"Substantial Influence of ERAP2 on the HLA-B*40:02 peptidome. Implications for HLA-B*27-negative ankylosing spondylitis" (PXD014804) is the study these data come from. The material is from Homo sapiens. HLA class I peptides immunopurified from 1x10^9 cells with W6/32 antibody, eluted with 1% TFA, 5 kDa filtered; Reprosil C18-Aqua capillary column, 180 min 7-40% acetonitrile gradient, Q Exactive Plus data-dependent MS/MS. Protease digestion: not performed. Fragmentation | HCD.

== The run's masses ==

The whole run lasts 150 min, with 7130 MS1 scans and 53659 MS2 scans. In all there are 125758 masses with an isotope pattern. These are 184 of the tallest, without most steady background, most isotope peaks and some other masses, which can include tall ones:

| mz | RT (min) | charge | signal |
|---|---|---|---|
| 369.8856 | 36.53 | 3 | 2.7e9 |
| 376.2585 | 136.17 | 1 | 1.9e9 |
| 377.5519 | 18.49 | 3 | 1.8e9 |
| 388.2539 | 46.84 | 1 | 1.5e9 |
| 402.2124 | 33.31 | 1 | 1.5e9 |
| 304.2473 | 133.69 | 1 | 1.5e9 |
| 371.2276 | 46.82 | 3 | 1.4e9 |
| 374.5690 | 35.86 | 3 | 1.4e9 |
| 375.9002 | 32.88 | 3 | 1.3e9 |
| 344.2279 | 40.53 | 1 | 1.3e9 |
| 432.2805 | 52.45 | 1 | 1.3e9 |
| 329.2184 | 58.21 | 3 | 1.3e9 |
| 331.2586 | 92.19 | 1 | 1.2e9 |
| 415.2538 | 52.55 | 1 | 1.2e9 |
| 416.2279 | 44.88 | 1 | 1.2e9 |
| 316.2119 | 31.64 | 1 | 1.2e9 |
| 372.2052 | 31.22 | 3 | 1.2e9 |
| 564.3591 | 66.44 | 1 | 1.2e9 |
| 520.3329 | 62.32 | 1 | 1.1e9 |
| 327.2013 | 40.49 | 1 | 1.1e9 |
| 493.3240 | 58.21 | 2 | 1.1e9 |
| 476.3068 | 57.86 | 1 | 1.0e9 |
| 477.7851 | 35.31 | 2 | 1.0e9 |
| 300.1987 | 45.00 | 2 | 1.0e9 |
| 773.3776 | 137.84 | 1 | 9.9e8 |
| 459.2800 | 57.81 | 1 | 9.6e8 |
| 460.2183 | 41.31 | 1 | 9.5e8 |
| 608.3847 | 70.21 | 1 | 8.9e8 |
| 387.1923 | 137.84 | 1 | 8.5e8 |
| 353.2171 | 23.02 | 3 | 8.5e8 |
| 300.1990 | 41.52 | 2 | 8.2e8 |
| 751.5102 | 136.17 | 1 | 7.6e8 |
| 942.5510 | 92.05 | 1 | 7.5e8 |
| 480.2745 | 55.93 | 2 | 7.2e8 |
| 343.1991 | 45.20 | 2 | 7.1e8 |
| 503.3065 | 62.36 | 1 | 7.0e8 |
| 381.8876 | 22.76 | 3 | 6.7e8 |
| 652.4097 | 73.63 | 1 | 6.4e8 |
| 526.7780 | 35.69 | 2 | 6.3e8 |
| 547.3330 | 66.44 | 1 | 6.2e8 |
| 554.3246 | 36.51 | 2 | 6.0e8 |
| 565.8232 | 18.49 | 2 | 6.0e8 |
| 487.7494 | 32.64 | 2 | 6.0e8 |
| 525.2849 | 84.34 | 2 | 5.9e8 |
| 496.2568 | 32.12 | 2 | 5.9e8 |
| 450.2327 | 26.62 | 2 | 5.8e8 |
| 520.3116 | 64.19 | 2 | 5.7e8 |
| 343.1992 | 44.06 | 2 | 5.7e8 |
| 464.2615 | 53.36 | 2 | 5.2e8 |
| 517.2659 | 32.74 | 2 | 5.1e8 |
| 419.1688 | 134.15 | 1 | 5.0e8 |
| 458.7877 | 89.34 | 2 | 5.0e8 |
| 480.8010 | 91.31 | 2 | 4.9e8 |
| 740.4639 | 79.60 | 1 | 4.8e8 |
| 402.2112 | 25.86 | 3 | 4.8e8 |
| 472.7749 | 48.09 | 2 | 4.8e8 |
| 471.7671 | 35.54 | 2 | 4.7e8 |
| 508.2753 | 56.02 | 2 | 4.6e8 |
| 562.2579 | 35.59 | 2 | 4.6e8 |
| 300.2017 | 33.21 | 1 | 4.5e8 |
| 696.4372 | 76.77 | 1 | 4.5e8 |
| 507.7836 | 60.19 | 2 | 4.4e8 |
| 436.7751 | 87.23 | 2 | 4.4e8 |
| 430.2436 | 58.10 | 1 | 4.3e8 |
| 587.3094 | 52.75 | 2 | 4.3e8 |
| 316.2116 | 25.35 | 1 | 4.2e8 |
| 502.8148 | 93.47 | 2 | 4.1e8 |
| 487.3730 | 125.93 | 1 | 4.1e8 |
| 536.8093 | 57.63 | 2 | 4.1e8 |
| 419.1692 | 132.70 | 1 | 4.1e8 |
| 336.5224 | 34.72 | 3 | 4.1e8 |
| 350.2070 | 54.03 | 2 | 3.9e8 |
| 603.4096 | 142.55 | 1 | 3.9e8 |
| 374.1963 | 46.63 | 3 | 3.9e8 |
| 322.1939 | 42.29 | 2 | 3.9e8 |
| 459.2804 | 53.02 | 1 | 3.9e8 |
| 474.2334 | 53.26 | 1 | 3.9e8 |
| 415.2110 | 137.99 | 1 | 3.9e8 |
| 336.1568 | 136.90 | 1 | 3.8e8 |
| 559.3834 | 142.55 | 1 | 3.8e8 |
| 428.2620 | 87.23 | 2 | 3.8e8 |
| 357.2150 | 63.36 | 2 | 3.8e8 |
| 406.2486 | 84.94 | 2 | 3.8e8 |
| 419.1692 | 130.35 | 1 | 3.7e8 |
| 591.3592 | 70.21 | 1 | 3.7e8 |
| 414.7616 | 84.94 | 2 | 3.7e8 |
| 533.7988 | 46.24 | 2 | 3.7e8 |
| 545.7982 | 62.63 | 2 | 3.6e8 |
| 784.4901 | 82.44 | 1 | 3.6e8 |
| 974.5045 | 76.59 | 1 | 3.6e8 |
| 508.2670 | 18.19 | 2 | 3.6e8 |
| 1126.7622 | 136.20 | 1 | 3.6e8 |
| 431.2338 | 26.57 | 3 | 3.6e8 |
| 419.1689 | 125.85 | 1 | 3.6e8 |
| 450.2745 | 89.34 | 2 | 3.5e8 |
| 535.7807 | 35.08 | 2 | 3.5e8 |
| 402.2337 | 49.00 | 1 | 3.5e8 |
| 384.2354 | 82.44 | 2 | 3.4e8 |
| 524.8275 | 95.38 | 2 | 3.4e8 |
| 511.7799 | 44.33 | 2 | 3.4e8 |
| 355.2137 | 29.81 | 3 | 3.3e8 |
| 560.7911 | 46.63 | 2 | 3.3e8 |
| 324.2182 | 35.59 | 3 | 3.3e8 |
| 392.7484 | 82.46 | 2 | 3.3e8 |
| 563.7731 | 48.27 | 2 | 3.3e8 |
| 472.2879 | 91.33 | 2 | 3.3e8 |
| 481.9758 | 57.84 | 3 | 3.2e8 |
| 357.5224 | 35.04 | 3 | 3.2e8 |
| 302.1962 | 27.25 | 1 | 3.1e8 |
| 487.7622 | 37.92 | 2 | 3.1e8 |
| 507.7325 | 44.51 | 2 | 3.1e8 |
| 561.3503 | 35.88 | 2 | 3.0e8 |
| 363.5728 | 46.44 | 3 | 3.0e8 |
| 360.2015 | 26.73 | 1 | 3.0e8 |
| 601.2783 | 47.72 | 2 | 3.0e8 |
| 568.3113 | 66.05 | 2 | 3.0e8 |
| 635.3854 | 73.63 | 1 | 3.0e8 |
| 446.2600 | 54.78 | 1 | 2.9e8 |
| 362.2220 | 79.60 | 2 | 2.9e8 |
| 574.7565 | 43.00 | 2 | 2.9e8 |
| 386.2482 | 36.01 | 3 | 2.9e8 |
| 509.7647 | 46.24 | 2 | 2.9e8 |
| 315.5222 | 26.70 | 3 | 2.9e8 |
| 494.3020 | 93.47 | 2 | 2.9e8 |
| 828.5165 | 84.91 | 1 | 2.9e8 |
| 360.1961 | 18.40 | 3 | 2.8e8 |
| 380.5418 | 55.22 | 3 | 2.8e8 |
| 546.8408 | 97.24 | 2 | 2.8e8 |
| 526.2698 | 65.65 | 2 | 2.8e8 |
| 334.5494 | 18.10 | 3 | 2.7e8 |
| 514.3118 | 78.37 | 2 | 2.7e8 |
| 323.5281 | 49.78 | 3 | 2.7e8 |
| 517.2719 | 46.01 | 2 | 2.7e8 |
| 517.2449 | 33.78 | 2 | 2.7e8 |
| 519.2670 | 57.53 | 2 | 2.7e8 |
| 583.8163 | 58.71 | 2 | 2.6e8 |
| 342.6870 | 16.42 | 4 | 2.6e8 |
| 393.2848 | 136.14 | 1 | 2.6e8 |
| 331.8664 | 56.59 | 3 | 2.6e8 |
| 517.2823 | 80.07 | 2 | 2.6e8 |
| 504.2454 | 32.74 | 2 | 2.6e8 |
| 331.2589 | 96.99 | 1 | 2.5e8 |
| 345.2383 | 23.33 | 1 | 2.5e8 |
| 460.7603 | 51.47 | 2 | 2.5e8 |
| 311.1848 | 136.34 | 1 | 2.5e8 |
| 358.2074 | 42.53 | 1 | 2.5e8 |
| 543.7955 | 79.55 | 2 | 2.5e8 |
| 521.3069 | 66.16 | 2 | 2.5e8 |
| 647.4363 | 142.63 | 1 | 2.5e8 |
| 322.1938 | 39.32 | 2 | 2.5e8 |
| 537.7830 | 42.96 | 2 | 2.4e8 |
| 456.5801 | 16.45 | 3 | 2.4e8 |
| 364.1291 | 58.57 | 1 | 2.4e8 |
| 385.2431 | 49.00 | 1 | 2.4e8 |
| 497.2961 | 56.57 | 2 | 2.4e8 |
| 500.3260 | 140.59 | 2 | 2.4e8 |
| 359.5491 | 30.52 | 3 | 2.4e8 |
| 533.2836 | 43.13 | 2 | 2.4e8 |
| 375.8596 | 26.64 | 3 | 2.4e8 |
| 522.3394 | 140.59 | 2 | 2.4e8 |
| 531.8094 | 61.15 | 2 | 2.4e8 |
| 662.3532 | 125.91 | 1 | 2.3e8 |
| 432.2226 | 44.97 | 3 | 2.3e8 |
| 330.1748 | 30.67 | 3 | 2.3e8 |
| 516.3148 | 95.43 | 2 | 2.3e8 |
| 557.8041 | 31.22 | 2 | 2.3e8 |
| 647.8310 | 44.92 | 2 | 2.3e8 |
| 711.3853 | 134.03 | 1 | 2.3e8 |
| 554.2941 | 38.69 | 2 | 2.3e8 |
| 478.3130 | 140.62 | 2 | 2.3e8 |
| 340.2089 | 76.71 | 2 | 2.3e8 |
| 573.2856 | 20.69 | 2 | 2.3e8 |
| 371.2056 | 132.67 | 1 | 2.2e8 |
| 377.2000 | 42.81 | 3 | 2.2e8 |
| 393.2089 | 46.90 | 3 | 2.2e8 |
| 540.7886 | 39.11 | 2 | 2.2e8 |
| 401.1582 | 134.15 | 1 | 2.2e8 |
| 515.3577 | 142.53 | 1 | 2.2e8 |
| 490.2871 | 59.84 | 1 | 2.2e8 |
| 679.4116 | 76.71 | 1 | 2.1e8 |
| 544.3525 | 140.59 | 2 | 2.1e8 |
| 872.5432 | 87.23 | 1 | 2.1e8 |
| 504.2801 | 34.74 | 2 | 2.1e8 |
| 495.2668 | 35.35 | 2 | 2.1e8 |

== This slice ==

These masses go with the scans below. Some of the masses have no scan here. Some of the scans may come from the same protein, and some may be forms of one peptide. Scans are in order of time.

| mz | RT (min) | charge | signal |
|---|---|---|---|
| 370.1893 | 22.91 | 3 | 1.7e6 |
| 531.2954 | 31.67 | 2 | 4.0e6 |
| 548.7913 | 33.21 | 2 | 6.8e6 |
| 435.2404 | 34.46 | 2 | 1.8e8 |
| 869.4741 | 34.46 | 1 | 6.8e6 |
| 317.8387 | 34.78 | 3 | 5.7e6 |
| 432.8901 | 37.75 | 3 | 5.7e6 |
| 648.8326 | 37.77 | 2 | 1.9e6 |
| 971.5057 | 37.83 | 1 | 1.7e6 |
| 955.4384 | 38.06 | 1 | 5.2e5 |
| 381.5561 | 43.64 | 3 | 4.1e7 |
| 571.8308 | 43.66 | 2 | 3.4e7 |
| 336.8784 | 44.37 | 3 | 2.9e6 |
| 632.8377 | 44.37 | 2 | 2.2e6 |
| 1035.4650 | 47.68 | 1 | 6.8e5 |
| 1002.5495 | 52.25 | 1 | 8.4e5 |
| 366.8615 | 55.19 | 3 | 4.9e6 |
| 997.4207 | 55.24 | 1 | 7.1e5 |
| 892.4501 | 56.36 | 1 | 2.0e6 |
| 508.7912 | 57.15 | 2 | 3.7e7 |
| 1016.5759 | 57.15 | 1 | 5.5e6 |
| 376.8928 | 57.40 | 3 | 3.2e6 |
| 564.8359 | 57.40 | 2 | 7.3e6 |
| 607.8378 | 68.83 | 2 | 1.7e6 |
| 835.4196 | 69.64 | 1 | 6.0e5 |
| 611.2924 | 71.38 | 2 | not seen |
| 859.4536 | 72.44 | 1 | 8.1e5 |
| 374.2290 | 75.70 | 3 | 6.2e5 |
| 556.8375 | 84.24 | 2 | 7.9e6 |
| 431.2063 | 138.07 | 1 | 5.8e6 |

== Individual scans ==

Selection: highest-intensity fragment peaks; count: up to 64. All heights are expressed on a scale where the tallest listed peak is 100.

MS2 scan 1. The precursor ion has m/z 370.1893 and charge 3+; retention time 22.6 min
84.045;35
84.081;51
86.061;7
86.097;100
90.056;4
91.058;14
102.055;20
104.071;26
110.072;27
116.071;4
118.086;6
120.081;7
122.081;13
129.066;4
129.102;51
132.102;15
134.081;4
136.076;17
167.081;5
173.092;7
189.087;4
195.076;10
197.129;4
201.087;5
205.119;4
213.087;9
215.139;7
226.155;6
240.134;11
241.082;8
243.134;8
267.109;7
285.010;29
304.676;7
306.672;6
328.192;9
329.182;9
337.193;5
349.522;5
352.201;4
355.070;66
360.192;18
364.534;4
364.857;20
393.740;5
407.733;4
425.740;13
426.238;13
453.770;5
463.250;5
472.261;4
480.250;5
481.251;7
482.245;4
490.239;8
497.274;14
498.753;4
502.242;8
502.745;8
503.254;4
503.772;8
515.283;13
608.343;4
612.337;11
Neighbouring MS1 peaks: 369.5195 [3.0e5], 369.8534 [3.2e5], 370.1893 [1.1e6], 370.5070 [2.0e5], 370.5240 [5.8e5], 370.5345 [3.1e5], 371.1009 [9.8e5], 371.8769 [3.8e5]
Assignment: EELEKM(+15.99)KSV (confidence 0.98)
Annotation: 118.09 = y1 | 205.12 = y2 | 480.25 = y4 | 608.34 = y5 | 304.68 = y5^2 | 425.74 = y7^2 | 360.19 = y6-H2O^2 | 393.74 = y7-CH4SO^2 | 481.25 = y8-H2O^2 | 241.08 = b2-H2O | 102.06 = a1 | 84.05 = immonium E-H2O | 84.08 = immonium K-NH3 | 86.10 = immonium L/I | 426.24 = y7^2 13C

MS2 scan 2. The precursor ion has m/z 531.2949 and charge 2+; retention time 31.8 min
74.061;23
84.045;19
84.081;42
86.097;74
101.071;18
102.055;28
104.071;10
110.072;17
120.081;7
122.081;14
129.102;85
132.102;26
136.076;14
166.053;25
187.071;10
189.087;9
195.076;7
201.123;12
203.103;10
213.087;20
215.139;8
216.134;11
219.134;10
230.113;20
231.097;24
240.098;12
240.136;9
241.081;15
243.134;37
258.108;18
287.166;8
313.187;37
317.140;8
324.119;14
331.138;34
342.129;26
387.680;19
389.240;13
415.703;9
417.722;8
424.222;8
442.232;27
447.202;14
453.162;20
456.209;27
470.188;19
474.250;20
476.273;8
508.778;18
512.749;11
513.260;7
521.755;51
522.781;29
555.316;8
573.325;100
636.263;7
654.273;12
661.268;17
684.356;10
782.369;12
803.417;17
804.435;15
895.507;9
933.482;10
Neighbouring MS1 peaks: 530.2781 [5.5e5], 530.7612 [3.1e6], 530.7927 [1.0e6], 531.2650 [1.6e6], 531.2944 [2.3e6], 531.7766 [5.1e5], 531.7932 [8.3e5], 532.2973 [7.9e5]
Assignment: KEDLKQTSL (confidence 0.85); else something unlisted (confidence 0.15)
Annotation: 132.10 = y1 | 219.13 = y2 | 804.44 = y7 | 933.48 = y8 | 201.12 = y2-H2O | 240.14 = b2-H2O | 522.78 = parent-NH3^2 | 74.06 = immonium T | 84.05 = immonium E-H2O | 84.08 = immonium K-NH3 | 86.10 = immonium L/I | 101.07 = immonium Q | 102.06 = immonium E
Probable co-eluting peptide: QETEPSKEL/2 at m/z 530.76, with 258.11 = b2 | 389.24 = y3 | 476.27 = y4 | 573.33 = y5 | 803.42 = y7

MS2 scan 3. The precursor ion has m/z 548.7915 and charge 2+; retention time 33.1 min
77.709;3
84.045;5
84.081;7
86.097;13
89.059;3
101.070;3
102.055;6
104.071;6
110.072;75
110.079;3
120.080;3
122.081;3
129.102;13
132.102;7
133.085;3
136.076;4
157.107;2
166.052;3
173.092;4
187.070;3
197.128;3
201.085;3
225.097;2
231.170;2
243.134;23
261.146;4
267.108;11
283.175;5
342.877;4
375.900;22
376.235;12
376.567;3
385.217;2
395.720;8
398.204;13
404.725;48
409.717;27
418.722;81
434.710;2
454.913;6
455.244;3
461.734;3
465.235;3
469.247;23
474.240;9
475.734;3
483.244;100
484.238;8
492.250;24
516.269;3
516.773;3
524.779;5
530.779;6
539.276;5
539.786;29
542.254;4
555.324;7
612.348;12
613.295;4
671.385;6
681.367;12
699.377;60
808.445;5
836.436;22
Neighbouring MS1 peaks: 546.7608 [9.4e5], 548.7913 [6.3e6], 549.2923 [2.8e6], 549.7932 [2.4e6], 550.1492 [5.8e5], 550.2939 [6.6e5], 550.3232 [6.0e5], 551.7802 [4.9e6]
Assignment: REVVAGSHEL (confidence 0.99)
Annotation: 132.10 = y1 | 261.15 = y2 | 398.20 = y3 | 542.25 = y5 | 613.30 = y6 | 385.22 = b3 | 555.32 = b5 | 612.35 = b6 | 699.38 = b7 | 836.44 = b8 | 418.72 = b8^2 | 483.24 = b9^2 | 243.13 = y2-H2O | 461.73 = y9-H2O^2 | 681.37 = b7-H2O | 409.72 = b8-H2O^2 | 474.24 = b9-H2O^2 | 671.39 = a7 | 808.45 = a8 | 539.79 = parent-H2O^2 | 225.10 = int(SH) | 267.11 = int(HE) | 84.05 = immonium E-H2O | 86.10 = immonium L/I | 102.06 = immonium E | 110.07 = immonium H

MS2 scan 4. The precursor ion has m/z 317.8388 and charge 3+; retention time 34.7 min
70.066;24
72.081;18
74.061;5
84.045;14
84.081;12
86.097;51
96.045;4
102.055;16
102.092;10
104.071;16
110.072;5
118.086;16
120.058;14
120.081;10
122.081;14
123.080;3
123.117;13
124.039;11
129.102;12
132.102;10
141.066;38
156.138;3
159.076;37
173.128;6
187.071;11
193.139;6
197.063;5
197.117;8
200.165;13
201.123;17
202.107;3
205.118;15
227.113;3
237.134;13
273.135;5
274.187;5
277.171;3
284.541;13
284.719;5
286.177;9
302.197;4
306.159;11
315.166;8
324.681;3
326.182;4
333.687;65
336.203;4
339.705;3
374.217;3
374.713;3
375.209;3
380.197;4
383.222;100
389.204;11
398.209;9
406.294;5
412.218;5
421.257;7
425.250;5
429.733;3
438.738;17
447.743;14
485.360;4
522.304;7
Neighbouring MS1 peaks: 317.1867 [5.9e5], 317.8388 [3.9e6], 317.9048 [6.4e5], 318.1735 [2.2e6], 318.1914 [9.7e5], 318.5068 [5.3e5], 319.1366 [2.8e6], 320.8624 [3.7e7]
Assignment: GESRTFRV (confidence 0.99)
Annotation: 118.09 = y1 | 274.19 = y2 | 421.26 = y3 | 522.30 = y4 | 339.71 = y5^2 | 383.22 = y6^2 | 447.74 = y7^2 | 187.07 = b2 | 374.22 = y6-H2O^2 | 374.71 = y6-NH3^2 | 438.74 = y7-H2O^2 | 159.08 = a2 | 72.08 = immonium V | 74.06 = immonium T | 84.05 = immonium E-H2O | 102.06 = immonium E | 120.08 = immonium F

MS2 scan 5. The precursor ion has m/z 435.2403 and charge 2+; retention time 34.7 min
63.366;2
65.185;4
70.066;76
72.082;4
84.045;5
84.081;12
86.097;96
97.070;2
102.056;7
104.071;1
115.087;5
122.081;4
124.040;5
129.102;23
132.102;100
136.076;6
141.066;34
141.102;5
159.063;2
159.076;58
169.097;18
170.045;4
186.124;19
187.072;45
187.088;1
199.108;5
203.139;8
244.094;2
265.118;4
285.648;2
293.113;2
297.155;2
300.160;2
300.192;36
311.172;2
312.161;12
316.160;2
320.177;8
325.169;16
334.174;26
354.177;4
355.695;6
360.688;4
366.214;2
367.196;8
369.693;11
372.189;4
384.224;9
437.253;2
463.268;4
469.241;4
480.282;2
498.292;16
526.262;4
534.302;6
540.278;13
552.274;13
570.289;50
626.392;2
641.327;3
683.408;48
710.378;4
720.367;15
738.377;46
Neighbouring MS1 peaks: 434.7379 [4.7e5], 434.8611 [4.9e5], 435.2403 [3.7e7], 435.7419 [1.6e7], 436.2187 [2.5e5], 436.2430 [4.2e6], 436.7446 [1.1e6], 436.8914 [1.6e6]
Assignment: GEGKPTPAL (confidence 0.99)
Annotation: 132.10 = y1 | 203.14 = y2 | 300.19 = y3 | 498.29 = y5 | 626.39 = y6 | 683.41 = y7 | 187.07 = b2 | 244.09 = b3 | 372.19 = b4 | 469.24 = b5 | 570.29 = b6 | 285.65 = b6^2 | 334.17 = b7^2 | 738.38 = b8 | 369.69 = b8^2 | 480.28 = y5-H2O | 354.18 = b4-H2O | 552.27 = b6-H2O | 325.17 = b7-H2O^2 | 720.37 = b8-H2O | 360.69 = b8-H2O^2 | 159.08 = a2 | 141.10 = int(PA-CO) | 169.10 = int(PA) | 186.12 = int(GK) | 199.11 = int(PT) | 367.20 = int(PTPA) | 384.22 = int(GKPT) | 70.07 = immonium P | 84.05 = immonium E-H2O | 84.08 = immonium K-NH3 | 86.10 = immonium L/I | 102.06 = immonium E

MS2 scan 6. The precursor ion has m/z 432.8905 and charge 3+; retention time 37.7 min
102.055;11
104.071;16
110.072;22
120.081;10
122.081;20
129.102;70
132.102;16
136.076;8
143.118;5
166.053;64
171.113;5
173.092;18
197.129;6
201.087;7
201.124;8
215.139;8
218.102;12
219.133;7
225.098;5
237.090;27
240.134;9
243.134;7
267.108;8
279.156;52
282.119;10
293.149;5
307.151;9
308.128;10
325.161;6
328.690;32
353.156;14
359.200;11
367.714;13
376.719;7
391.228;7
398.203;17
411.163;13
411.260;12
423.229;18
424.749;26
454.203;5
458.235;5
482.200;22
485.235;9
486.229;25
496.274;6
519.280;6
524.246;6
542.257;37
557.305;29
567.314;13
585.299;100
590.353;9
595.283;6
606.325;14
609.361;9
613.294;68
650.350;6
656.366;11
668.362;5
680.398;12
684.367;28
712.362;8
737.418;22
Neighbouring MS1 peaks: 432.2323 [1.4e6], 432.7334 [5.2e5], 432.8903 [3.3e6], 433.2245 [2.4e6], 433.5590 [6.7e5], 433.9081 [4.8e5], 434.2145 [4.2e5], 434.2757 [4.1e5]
Relative to scan 3, this peptide measures about 200.08 Da heavier. The peaks in common include scan 3's y1, y3, y5 and y6. Shifted by that mass: scan 3's b3 to 585.30 (b5 here).
Assignment: AEREVVAGSHEL (confidence 0.99)
Annotation: 132.10 = y1 | 398.20 = y3 | 485.24 = y4 | 542.26 = y5 | 613.29 = y6 | 307.15 = y6^2 | 712.36 = y7 | 201.09 = b2 | 486.23 = b4 | 585.30 = b5 | 684.37 = b6 | 243.13 = y2-H2O | 524.25 = y5-H2O | 595.28 = y6-H2O | 173.09 = a2 | 458.24 = a4 | 557.31 = a5 | 282.12 = int(GSH) | 353.16 = int(AGSH) | 411.16 = int(GSHE) | 102.06 = immonium E | 110.07 = immonium H

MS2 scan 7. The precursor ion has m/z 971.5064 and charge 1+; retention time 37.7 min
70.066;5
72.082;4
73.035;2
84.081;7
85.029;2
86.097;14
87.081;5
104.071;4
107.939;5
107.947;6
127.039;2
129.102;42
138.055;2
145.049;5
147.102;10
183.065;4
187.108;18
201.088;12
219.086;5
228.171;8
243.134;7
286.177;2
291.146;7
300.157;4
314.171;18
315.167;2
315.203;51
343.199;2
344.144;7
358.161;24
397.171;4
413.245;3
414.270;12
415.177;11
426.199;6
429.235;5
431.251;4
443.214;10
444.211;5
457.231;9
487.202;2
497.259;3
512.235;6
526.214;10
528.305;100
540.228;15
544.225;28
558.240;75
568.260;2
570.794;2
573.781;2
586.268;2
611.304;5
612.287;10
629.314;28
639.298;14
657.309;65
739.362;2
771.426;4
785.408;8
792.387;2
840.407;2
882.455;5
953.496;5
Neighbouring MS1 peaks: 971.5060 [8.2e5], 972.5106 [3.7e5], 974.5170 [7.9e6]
Assignment: AEIEDVKPA (confidence 0.99)
Annotation: 187.11 = y2 | 315.20 = y3 | 414.27 = y4 | 771.43 = y7 | 201.09 = b2 | 314.17 = b3 | 443.21 = b4 | 558.24 = b5 | 657.31 = b6 | 785.41 = b7 | 882.46 = b8 | 540.23 = b5-H2O | 639.30 = b6-H2O | 286.18 = a3 | 629.31 = a6 | 953.50 = parent-H2O | 228.17 = int(VK) | 243.13 = int(EI) | 343.20 = int(DVK) | 344.14 = int(EDV) | 358.16 = int(IED) | 457.23 = int(IEDV) | 487.20 = int(EIED) | 70.07 = immonium P | 72.08 = immonium V | 84.08 = immonium K-NH3 | 86.10 = immonium L/I

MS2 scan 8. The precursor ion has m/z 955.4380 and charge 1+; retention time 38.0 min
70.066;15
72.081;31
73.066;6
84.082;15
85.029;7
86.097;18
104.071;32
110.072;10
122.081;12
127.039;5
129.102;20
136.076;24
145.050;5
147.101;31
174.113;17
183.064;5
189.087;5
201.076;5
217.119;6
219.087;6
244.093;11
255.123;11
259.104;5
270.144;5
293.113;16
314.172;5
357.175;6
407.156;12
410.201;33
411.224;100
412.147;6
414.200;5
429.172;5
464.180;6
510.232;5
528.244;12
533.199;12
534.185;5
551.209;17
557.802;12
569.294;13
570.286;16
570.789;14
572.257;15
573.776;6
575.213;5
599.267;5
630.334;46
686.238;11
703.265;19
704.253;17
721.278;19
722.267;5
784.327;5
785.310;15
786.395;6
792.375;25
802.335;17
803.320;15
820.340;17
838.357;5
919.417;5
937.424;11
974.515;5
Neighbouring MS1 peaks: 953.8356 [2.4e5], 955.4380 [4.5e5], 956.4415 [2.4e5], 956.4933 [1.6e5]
Assignment: YENGSSTVV (confidence 0.99)
Annotation: 792.38 = y8 | 293.11 = b2 | 407.16 = b3 | 464.18 = b4 | 551.21 = b5 | 838.36 = b8 | 533.20 = b5-H2O | 534.19 = b5-NH3 | 721.28 = b7-H2O | 722.27 = b7-NH3 | 820.34 = b8-H2O | 937.42 = parent-H2O | 259.10 = int(NGS) | 72.08 = immonium V | 136.08 = immonium Y

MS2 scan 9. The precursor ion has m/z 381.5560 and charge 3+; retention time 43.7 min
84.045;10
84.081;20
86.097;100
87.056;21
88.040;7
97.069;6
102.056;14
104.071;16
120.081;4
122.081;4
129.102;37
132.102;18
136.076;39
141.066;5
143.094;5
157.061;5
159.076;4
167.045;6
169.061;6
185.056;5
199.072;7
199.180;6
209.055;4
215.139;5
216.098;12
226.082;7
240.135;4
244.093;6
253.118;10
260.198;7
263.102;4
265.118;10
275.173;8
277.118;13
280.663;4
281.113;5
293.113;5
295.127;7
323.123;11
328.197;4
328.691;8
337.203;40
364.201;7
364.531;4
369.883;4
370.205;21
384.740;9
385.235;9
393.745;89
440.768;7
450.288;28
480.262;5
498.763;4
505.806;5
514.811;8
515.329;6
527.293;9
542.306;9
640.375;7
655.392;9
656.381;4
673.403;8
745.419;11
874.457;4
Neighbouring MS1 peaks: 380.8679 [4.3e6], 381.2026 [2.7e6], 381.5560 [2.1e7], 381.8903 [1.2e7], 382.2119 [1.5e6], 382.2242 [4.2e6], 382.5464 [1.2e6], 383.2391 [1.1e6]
Assignment: NELIRQEKL (confidence 0.99)
Annotation: 132.10 = y1 | 260.20 = y2 | 673.40 = y5 | 337.20 = y5^2 | 393.75 = y6^2 | 450.29 = y7^2 | 514.81 = y8^2 | 244.09 = b2 | 655.39 = y5-H2O | 656.38 = y5-NH3 | 328.20 = y5-H2O^2 | 328.69 = y5-NH3^2 | 384.74 = y6-H2O^2 | 385.24 = y6-NH3^2 | 505.81 = y8-H2O^2 | 226.08 = b2-H2O | 87.06 = a1 | 216.10 = a2 | 527.29 = int(IRQE) | 542.31 = int(RQEK) | 84.05 = immonium E-H2O | 84.08 = immonium K-NH3 | 86.10 = immonium L/I | 102.06 = immonium E

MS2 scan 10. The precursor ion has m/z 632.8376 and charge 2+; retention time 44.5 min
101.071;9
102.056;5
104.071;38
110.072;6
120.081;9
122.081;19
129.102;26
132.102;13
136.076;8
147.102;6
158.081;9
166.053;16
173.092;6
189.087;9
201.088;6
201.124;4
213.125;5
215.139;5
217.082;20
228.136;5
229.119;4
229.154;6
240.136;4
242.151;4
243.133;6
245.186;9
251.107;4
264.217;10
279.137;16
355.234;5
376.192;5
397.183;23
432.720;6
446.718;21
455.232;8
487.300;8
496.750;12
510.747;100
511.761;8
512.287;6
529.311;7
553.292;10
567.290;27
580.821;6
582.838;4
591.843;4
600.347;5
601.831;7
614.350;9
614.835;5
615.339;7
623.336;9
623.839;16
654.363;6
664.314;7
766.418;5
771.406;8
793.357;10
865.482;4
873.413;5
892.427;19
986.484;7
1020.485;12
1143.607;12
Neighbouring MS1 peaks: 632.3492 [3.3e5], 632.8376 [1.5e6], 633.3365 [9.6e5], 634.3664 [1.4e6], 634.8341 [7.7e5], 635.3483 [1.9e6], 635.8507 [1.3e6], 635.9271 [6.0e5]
Assignment: GERPSHEVQII (confidence 0.99)
Annotation: 132.10 = y1 | 245.19 = y2 | 664.31 = b6 | 793.36 = b7 | 397.18 = b7^2 | 892.43 = b8 | 446.72 = b8^2 | 1020.49 = b9 | 510.75 = b9^2 | 567.29 = b10^2 | 355.23 = y3-H2O | 101.07 = immonium Q | 102.06 = immonium E | 110.07 = immonium H

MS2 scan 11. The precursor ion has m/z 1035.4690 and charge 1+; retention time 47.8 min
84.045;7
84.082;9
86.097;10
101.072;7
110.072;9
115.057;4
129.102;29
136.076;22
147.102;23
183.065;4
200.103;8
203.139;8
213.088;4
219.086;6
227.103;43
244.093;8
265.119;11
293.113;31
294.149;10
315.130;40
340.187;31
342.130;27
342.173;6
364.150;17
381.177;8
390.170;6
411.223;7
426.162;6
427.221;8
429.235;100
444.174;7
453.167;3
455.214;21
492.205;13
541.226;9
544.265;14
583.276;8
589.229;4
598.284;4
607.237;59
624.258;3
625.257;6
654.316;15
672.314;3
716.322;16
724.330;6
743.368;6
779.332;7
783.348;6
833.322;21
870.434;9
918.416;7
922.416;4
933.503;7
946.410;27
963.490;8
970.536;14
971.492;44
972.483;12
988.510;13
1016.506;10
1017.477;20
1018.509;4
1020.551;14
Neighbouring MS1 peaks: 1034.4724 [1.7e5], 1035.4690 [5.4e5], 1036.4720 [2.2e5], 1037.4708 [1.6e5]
Assignment: YEAQDPEIA (confidence 0.99)
Annotation: 203.14 = y2 | 429.24 = y4 | 544.27 = y5 | 672.31 = y6 | 743.37 = y7 | 293.11 = b2 | 364.15 = b3 | 492.21 = b4 | 607.24 = b5 | 833.32 = b7 | 946.41 = b8 | 411.22 = y4-H2O | 654.32 = y6-H2O | 589.23 = b5-H2O | 265.12 = a2 | 918.42 = a8 | 315.13 = int(AQD) | 340.19 = int(PEI) | 342.13 = int(DPE) | 444.17 = int(EAQD) | 455.21 = int(DPEI) | 84.05 = immonium E-H2O | 86.10 = immonium L/I | 101.07 = immonium Q | 136.08 = immonium Y

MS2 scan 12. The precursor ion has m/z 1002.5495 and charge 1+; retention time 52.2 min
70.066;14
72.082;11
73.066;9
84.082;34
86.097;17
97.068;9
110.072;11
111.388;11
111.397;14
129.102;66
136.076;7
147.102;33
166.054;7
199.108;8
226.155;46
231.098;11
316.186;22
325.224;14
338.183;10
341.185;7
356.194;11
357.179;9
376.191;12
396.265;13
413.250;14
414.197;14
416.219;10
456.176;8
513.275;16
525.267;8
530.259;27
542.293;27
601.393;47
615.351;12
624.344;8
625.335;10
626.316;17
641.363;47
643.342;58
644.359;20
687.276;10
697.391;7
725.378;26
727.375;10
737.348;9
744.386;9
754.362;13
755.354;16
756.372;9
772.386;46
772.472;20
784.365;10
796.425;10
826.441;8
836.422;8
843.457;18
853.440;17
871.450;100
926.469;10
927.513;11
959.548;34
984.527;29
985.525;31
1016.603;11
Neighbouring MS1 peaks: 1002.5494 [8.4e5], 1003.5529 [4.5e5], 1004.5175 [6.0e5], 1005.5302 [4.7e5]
Assignment: TEKGNLEVL (confidence 0.99)
Annotation: 644.36 = y6 | 231.10 = b2 | 416.22 = b4 | 530.26 = b5 | 643.34 = b6 | 772.39 = b7 | 871.45 = b8 | 625.34 = b6-H2O | 626.32 = b6-NH3 | 755.35 = b7-NH3 | 853.44 = b8-H2O | 615.35 = a6 | 744.39 = a7 | 843.46 = a8 | 984.53 = parent-H2O | 985.53 = parent-NH3 | 357.18 = int(NLE) | 413.25 = int(KGNL) | 414.20 = int(GNLE) | 72.08 = immonium V | 84.08 = immonium K-NH3 | 86.10 = immonium L/I

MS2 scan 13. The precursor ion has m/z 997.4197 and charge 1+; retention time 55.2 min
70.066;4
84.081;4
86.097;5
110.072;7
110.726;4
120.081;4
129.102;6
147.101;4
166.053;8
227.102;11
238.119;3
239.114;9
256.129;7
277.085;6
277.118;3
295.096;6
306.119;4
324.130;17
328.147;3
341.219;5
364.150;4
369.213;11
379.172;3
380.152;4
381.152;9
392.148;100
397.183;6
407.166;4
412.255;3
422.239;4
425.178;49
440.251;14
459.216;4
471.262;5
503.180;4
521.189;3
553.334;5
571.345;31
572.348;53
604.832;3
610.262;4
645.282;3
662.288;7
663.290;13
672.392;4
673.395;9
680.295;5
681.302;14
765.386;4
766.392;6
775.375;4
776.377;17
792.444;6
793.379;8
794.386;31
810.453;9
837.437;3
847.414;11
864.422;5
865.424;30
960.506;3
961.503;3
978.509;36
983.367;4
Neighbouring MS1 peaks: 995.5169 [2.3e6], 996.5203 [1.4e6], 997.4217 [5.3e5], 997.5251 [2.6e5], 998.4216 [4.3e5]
Assignment: FESLEPEM(+15.99) (confidence 0.99)
Annotation: 166.05 = y1 | 295.10 = y2 | 392.15 = y3 | 521.19 = y4 | 277.12 = b2 | 364.15 = b3 | 277.09 = y2-H2O | 328.15 = y3-CH4SO | 503.18 = y4-H2O | 70.07 = immonium P | 86.10 = immonium L/I | 120.08 = immonium F

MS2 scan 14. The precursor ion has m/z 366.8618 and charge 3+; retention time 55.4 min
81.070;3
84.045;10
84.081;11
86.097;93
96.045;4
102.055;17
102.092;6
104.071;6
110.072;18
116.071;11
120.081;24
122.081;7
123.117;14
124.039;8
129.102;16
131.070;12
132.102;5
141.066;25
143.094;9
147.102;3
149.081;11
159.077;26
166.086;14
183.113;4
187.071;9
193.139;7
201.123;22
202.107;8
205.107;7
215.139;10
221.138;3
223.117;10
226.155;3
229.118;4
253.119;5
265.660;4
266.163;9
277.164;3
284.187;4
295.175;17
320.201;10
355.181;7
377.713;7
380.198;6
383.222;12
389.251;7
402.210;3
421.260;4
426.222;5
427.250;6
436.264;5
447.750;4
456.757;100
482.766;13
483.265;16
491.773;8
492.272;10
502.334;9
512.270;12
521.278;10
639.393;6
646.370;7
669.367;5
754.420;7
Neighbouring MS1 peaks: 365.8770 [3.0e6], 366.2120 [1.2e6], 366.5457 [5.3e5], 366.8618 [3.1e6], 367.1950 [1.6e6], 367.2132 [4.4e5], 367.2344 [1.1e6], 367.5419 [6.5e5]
Relative to scan 4, this peptide measures about 147.07 Da heavier. The peaks in common include scan 4's b2. Moved by the same mass, divided by the ion's charge: that scan's y2 to 421.26 (y3 here), y4 to 669.37 (y5 here), y6^2 to 456.76 (y7^2 here), y7^2 to 521.28 (y8^2 here).
Assignment: GESRTFRVF (confidence 0.99)
Annotation: 166.09 = y1 | 421.26 = y3 | 669.37 = y5 | 456.76 = y7^2 | 521.28 = y8^2 | 187.07 = b2 | 447.75 = y7-H2O^2 | 512.27 = y8-H2O^2 | 159.08 = a2 | 84.05 = immonium E-H2O | 102.06 = immonium E | 120.08 = immonium F
Probable co-eluting peptide: LEVDHIRTI/3 at m/z 365.88, with 132.10 = y1 | 389.25 = y3 | 502.33 = y4 | 639.39 = y5 | 754.42 = y6

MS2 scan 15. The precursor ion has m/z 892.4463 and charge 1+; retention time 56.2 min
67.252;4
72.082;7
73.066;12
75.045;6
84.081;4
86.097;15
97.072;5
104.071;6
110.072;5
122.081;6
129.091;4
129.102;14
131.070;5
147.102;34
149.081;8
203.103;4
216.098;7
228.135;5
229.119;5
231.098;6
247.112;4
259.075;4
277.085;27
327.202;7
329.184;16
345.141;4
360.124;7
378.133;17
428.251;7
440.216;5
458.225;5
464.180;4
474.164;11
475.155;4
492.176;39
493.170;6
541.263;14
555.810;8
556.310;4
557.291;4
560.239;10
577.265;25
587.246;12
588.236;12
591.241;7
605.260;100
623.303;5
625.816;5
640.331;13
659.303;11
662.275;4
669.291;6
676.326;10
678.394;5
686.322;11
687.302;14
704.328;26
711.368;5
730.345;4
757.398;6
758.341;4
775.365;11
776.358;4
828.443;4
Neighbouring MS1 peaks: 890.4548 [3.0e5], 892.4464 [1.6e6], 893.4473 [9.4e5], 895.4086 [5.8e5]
Assignment: M(+15.99)ETNIVAV (confidence 0.99)
Annotation: 277.09 = b2 | 378.13 = b3 | 492.18 = b4 | 605.26 = b5 | 704.33 = b6 | 775.37 = b7 | 474.16 = b4-H2O | 541.26 = b5-CH4SO | 587.25 = b5-H2O | 588.24 = b5-NH3 | 640.33 = b6-CH4SO | 686.32 = b6-H2O | 687.30 = b6-NH3 | 711.37 = b7-CH4SO | 758.34 = b7-NH3 | 464.18 = a4 | 577.27 = a5 | 828.44 = parent-CH4SO | 203.10 = int(ET-CO) | 216.10 = int(TN) | 228.14 = int(NI) | 231.10 = int(ET) | 327.20 = int(NIV) | 329.18 = int(TNI) | 345.14 = int(ETN) | 428.25 = int(TNIV) | 458.23 = int(ETNI) | 72.08 = immonium V | 86.10 = immonium L/I

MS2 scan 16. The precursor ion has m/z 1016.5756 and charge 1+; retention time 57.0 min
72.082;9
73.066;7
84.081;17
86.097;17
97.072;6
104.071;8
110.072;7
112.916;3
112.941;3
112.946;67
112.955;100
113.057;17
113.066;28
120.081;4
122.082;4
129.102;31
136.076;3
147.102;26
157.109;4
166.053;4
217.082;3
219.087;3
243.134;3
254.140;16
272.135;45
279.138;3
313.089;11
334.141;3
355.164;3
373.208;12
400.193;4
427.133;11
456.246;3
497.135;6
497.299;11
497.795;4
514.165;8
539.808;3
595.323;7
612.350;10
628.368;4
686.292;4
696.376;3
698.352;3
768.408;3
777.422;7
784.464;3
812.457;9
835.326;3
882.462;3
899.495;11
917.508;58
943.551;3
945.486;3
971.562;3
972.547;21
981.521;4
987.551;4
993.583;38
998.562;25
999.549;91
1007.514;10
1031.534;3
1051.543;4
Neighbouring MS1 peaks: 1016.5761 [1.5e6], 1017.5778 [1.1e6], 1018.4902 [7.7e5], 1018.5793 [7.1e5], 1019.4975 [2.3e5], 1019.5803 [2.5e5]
Assignment: RDQIVTVSV (confidence 0.98)
Annotation: 272.14 = b2 | 400.19 = b3 | 612.35 = b5 | 812.46 = b7 | 899.50 = b8 | 595.32 = b5-NH3 | 696.38 = b6-NH3 | 882.46 = b8-NH3 | 784.46 = a7 | 998.56 = parent-H2O | 999.55 = parent-NH3 | 456.25 = int(DQIV) | 72.08 = immonium V | 86.10 = immonium L/I

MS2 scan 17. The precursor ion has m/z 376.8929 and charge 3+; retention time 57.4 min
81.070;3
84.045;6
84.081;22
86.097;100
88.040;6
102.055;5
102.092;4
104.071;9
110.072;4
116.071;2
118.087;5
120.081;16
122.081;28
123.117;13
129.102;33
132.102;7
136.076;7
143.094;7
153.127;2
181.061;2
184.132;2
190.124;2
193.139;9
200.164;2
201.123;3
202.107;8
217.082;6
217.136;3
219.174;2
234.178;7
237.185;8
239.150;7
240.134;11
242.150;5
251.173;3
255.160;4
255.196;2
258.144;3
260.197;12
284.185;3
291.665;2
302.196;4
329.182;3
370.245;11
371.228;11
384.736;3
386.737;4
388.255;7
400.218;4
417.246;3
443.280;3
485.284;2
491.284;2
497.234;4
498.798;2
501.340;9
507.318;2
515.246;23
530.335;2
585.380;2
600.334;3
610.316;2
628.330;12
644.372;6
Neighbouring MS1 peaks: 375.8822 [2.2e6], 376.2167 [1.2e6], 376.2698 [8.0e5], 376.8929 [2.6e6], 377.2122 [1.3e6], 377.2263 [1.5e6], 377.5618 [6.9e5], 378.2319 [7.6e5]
Assignment: KEAADIIQKL (confidence 0.99)
Annotation: 132.10 = y1 | 260.20 = y2 | 388.26 = y3 | 501.34 = y4 | 251.17 = y4^2 | 258.14 = b2 | 329.18 = b3 | 400.22 = b4 | 515.25 = b5 | 628.33 = b6 | 370.25 = y3-H2O | 371.23 = y3-NH3 | 240.13 = b2-H2O | 497.23 = b5-H2O | 610.32 = b6-H2O | 600.33 = a6 | 242.15 = int(IQ) | 84.05 = immonium E-H2O | 84.08 = immonium K-NH3 | 86.10 = immonium L/I | 88.04 = immonium D | 102.06 = immonium E

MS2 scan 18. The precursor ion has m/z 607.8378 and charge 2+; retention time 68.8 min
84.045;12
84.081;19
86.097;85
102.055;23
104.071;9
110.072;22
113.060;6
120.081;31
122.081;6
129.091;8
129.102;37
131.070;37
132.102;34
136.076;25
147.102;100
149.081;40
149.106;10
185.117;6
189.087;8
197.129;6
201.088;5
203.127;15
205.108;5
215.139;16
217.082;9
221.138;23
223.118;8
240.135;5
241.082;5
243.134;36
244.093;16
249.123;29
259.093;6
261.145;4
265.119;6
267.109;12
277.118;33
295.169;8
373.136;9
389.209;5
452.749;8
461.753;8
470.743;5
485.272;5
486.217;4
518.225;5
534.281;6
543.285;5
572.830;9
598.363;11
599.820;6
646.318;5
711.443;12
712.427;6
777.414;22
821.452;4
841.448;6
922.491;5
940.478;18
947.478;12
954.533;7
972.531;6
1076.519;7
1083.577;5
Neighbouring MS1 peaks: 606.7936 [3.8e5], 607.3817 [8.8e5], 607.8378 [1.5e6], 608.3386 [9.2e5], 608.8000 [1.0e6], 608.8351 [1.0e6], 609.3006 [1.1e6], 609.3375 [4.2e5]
Assignment: LEKNLINEEL (confidence 0.85); else TIRNIINEEI (confidence 0.15)
More than one sequence is compatible with the scan.
Annotation, taking the likeliest candidate: 132.10 = y1 | 261.15 = y2 | 972.53 = y8 | 243.13 = b2 | 485.27 = b4 | 598.36 = b5 | 711.44 = b6 | 954.53 = b8 | 1083.58 = b9 | 486.22 = y4-H2O | 215.14 = a2 | 373.14 = int(NEE) | 84.05 = immonium E-H2O | 84.08 = immonium K-NH3 | 86.10 = immonium L/I | 102.06 = immonium E

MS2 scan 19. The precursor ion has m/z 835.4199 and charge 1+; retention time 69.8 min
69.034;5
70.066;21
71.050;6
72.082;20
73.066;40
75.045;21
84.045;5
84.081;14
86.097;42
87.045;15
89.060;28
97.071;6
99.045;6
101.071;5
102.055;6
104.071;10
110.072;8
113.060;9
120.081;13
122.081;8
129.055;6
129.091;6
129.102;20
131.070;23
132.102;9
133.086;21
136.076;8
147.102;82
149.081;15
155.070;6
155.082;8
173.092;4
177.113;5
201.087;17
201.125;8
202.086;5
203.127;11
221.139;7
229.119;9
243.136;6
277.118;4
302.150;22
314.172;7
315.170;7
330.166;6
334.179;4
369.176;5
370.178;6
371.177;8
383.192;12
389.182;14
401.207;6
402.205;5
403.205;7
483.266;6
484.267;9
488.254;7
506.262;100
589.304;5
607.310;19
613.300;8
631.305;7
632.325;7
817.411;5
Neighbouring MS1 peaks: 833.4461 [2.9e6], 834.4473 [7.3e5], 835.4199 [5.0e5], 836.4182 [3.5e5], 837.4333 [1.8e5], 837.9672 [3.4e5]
Assignment: VETPGFSV (confidence 0.90)
Annotation: 506.26 = y5 | 607.31 = y6 | 229.12 = b2 | 330.17 = b3 | 631.31 = b6 | 334.18 = y3-H2O | 488.25 = y5-H2O | 589.30 = y6-H2O | 613.30 = b6-H2O | 201.13 = a2 | 817.41 = parent-H2O | 302.15 = int(PGF) | 389.18 = int(PGFS) | 70.07 = immonium P | 72.08 = immonium V | 84.05 = immonium E-H2O | 102.06 = immonium E | 120.08 = immonium F

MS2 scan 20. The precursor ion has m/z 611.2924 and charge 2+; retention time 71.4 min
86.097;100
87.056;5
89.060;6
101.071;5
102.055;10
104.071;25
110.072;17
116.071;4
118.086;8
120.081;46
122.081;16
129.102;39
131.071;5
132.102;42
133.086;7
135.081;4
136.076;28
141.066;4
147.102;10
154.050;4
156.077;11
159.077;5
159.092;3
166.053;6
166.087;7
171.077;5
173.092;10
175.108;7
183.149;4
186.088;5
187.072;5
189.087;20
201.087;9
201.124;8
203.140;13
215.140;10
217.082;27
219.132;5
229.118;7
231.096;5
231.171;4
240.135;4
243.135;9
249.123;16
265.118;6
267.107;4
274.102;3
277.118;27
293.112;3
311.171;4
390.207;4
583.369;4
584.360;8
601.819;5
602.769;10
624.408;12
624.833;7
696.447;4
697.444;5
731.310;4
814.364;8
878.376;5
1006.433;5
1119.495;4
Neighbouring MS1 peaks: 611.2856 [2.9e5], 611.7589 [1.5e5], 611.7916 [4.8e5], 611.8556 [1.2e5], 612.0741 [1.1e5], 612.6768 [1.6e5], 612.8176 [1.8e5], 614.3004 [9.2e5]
Assignment: FEINDQTGNAL (confidence 0.90)
Annotation: 132.10 = y1 | 203.14 = y2 | 277.12 = b2 | 390.21 = b3 | 814.36 = y8-H2O | 249.12 = a2 | 602.77 = parent-NH3^2 | 86.10 = immonium L/I | 87.06 = immonium N | 101.07 = immonium Q | 102.06 = immonium E | 120.08 = immonium F

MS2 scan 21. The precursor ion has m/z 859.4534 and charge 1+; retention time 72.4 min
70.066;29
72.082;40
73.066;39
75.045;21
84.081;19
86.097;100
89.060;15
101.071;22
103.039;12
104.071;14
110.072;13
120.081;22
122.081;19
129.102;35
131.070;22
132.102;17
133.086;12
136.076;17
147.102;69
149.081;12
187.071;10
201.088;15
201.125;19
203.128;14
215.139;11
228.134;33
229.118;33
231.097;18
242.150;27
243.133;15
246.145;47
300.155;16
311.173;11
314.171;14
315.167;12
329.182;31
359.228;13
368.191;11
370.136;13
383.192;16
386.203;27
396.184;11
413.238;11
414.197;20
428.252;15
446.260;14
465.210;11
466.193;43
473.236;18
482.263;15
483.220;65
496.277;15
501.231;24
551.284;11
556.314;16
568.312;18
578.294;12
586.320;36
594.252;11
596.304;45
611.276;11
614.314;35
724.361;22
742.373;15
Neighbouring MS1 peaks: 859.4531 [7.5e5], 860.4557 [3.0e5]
Assignment: GEGGLSLQV (confidence 0.90); else LQGDSIQV (confidence 0.05)
More than one sequence is compatible with the scan.
Annotation, taking the likeliest candidate: 246.15 = y2 | 359.23 = y3 | 446.26 = y4 | 187.07 = b2 | 414.20 = b5 | 501.23 = b6 | 614.31 = b7 | 742.37 = b8 | 228.13 = y2-H2O | 428.25 = y4-H2O | 396.18 = b5-H2O | 483.22 = b6-H2O | 596.30 = b7-H2O | 724.36 = b8-H2O | 386.20 = a5 | 473.24 = a6 | 586.32 = a7 | 311.17 = int(SLQ-H2O) | 315.17 = int(GGLS) | 329.18 = int(SLQ) | 72.08 = immonium V | 86.10 = immonium L/I | 101.07 = immonium Q

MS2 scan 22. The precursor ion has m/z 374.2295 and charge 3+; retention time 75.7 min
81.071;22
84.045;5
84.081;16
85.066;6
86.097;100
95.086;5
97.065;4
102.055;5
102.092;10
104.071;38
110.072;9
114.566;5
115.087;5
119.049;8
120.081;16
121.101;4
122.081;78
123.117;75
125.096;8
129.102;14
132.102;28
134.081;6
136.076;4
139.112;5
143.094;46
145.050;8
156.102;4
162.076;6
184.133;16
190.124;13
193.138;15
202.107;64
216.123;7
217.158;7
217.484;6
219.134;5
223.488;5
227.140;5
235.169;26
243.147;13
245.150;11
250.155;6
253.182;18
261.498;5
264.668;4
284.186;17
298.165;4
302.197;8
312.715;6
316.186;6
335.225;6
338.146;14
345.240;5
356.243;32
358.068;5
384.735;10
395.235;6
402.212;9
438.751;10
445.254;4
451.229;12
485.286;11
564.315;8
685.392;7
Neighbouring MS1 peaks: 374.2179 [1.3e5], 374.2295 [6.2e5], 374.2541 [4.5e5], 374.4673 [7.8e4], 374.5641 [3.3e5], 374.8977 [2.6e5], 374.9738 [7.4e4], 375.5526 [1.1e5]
Assignment: AEHLIKLPSL (confidence 0.99)
Annotation: 132.10 = y1 | 219.13 = y2 | 316.19 = y3 | 338.15 = b3 | 451.23 = b4 | 564.32 = b5 | 84.05 = immonium E-H2O | 84.08 = immonium K-NH3 | 86.10 = immonium L/I | 102.06 = immonium E | 110.07 = immonium H

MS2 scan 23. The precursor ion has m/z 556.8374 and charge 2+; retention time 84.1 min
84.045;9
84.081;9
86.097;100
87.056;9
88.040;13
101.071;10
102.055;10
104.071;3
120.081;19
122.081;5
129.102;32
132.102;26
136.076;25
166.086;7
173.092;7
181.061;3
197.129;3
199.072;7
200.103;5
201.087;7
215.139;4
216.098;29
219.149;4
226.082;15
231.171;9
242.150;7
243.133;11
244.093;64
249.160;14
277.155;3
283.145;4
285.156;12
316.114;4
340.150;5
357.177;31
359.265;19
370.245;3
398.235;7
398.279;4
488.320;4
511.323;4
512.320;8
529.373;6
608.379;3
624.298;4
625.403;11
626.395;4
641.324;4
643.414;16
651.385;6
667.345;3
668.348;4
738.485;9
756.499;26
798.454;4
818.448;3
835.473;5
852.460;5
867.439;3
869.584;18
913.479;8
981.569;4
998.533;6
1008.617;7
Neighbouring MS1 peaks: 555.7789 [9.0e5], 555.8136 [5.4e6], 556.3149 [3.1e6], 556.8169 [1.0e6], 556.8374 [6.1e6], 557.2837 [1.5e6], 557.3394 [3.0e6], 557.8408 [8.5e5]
Assignment: NEILNGIKVL (confidence 0.99)
Annotation: 132.10 = y1 | 231.17 = y2 | 359.27 = y3 | 529.37 = y5 | 643.41 = y6 | 756.50 = y7 | 869.58 = y8 | 244.09 = b2 | 357.18 = b3 | 641.32 = b6 | 981.57 = b9 | 226.08 = b2-H2O | 340.15 = b3-NH3 | 624.30 = b6-NH3 | 87.06 = a1 | 216.10 = a2 | 215.14 = int(EI-CO) | 243.13 = int(EI) | 285.16 = int(LNG) | 398.28 = int(GIKV) | 84.05 = immonium E-H2O | 84.08 = immonium K-NH3 | 86.10 = immonium L/I | 102.06 = immonium E
Probable co-eluting peptide: AEDFYSRLL/2 at m/z 557.28, with 201.09 = b2 | 316.11 = b3 | 488.32 = y4 | 651.39 = y5 | 798.45 = y6 | 913.48 = y7

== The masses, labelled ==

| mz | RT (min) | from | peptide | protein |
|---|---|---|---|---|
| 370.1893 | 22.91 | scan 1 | EELEKM(+15.99)KSV | IMMT |
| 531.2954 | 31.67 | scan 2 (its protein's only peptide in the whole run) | KEDLKQTSL | KDM3A (rests on one peptide) |
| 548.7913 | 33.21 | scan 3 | REVVAGSHEL | SPTBN1 |
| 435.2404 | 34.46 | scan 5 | GEGKPTPAL | IMMT |
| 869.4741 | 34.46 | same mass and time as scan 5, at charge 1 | GEGKPTPAL | IMMT |
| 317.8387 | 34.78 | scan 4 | GESRTFRV | AQR |
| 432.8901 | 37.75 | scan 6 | AEREVVAGSHEL | SPTBN1 |
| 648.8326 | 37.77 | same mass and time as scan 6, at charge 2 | AEREVVAGSHEL | SPTBN1 |
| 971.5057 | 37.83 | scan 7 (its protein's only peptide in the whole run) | AEIEDVKPA | NDUFA9 (rests on one peptide) |
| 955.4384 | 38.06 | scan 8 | YENGSSTVV | TOPBP1 |
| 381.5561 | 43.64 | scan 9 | NELIRQEKL | SPTBN1 (or a close relative) |
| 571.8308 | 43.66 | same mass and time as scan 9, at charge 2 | NELIRQEKL | SPTBN1 (or a close relative) |
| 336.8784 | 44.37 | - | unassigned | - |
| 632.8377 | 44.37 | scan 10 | GERPSHEVQII | AQR |
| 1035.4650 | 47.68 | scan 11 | YEAQDPEIA | C12orf57 |
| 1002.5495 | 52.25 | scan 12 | TEKGNLEVL | SPTBN1 (or a close relative) |
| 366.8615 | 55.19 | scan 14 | GESRTFRVF | AQR |
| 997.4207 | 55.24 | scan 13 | FESLEPEM(+15.99) | SPTBN1 |
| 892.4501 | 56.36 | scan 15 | M(+15.99)ETNIVAV | ABCC1 |
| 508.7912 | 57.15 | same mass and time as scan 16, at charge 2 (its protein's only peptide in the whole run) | RDQIVTVSV | ERVK-21 (or a close relative) (rests on one peptide) |
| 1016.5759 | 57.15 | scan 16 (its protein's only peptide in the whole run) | RDQIVTVSV | ERVK-21 (or a close relative) (rests on one peptide) |
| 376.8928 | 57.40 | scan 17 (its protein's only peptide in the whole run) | KEAADIIQKL | EXOC5 (rests on one peptide) |
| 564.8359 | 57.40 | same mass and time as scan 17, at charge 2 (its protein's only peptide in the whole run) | KEAADIIQKL | EXOC5 (rests on one peptide) |
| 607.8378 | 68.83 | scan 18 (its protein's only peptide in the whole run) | LEKNLINEEL | ARID4A (rests on one peptide) |
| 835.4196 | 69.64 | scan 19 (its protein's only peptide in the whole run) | VETPGFSV | DUS4L (rests on one peptide) |
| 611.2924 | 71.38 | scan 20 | FEINDQTGNAL | AQR |
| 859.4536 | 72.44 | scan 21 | GEGGLSLQV | MOV10 |
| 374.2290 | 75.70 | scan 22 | AEHLIKLPSL | CMIP |
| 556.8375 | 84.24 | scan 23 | NEILNGIKVL | ABCC1 |
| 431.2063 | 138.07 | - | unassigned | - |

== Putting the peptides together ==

- Scans 1 and 5: 2 peptides of MICOS complex subunit MIC60 (IMMT, Q16891). These scans cover residues 177-185 and 300-308 of its 758 residues.
- Scans 3, 6, 9, 12 and 13: 5 peptides of Spectrin beta chain, non-erythrocytic 1 (SPTBN1, Q01082). These scans cover residues 357-365, 412-420, 891-898 and 1715-1726 of its 2364 residues. 2 of the peptides could also come from a close relative.
- Scans 4, 10, 14 and 20: 4 peptides of RNA helicase aquarius (AQR, O60306). These scans cover residues 311-321, 620-628 and 1345-1355 of its 1485 residues.
- Scans 15 and 23: 2 peptides of Multidrug resistance-associated protein 1 (ABCC1, P33527). These scans cover residues 506-515 and 1254-1261 of its 1531 residues.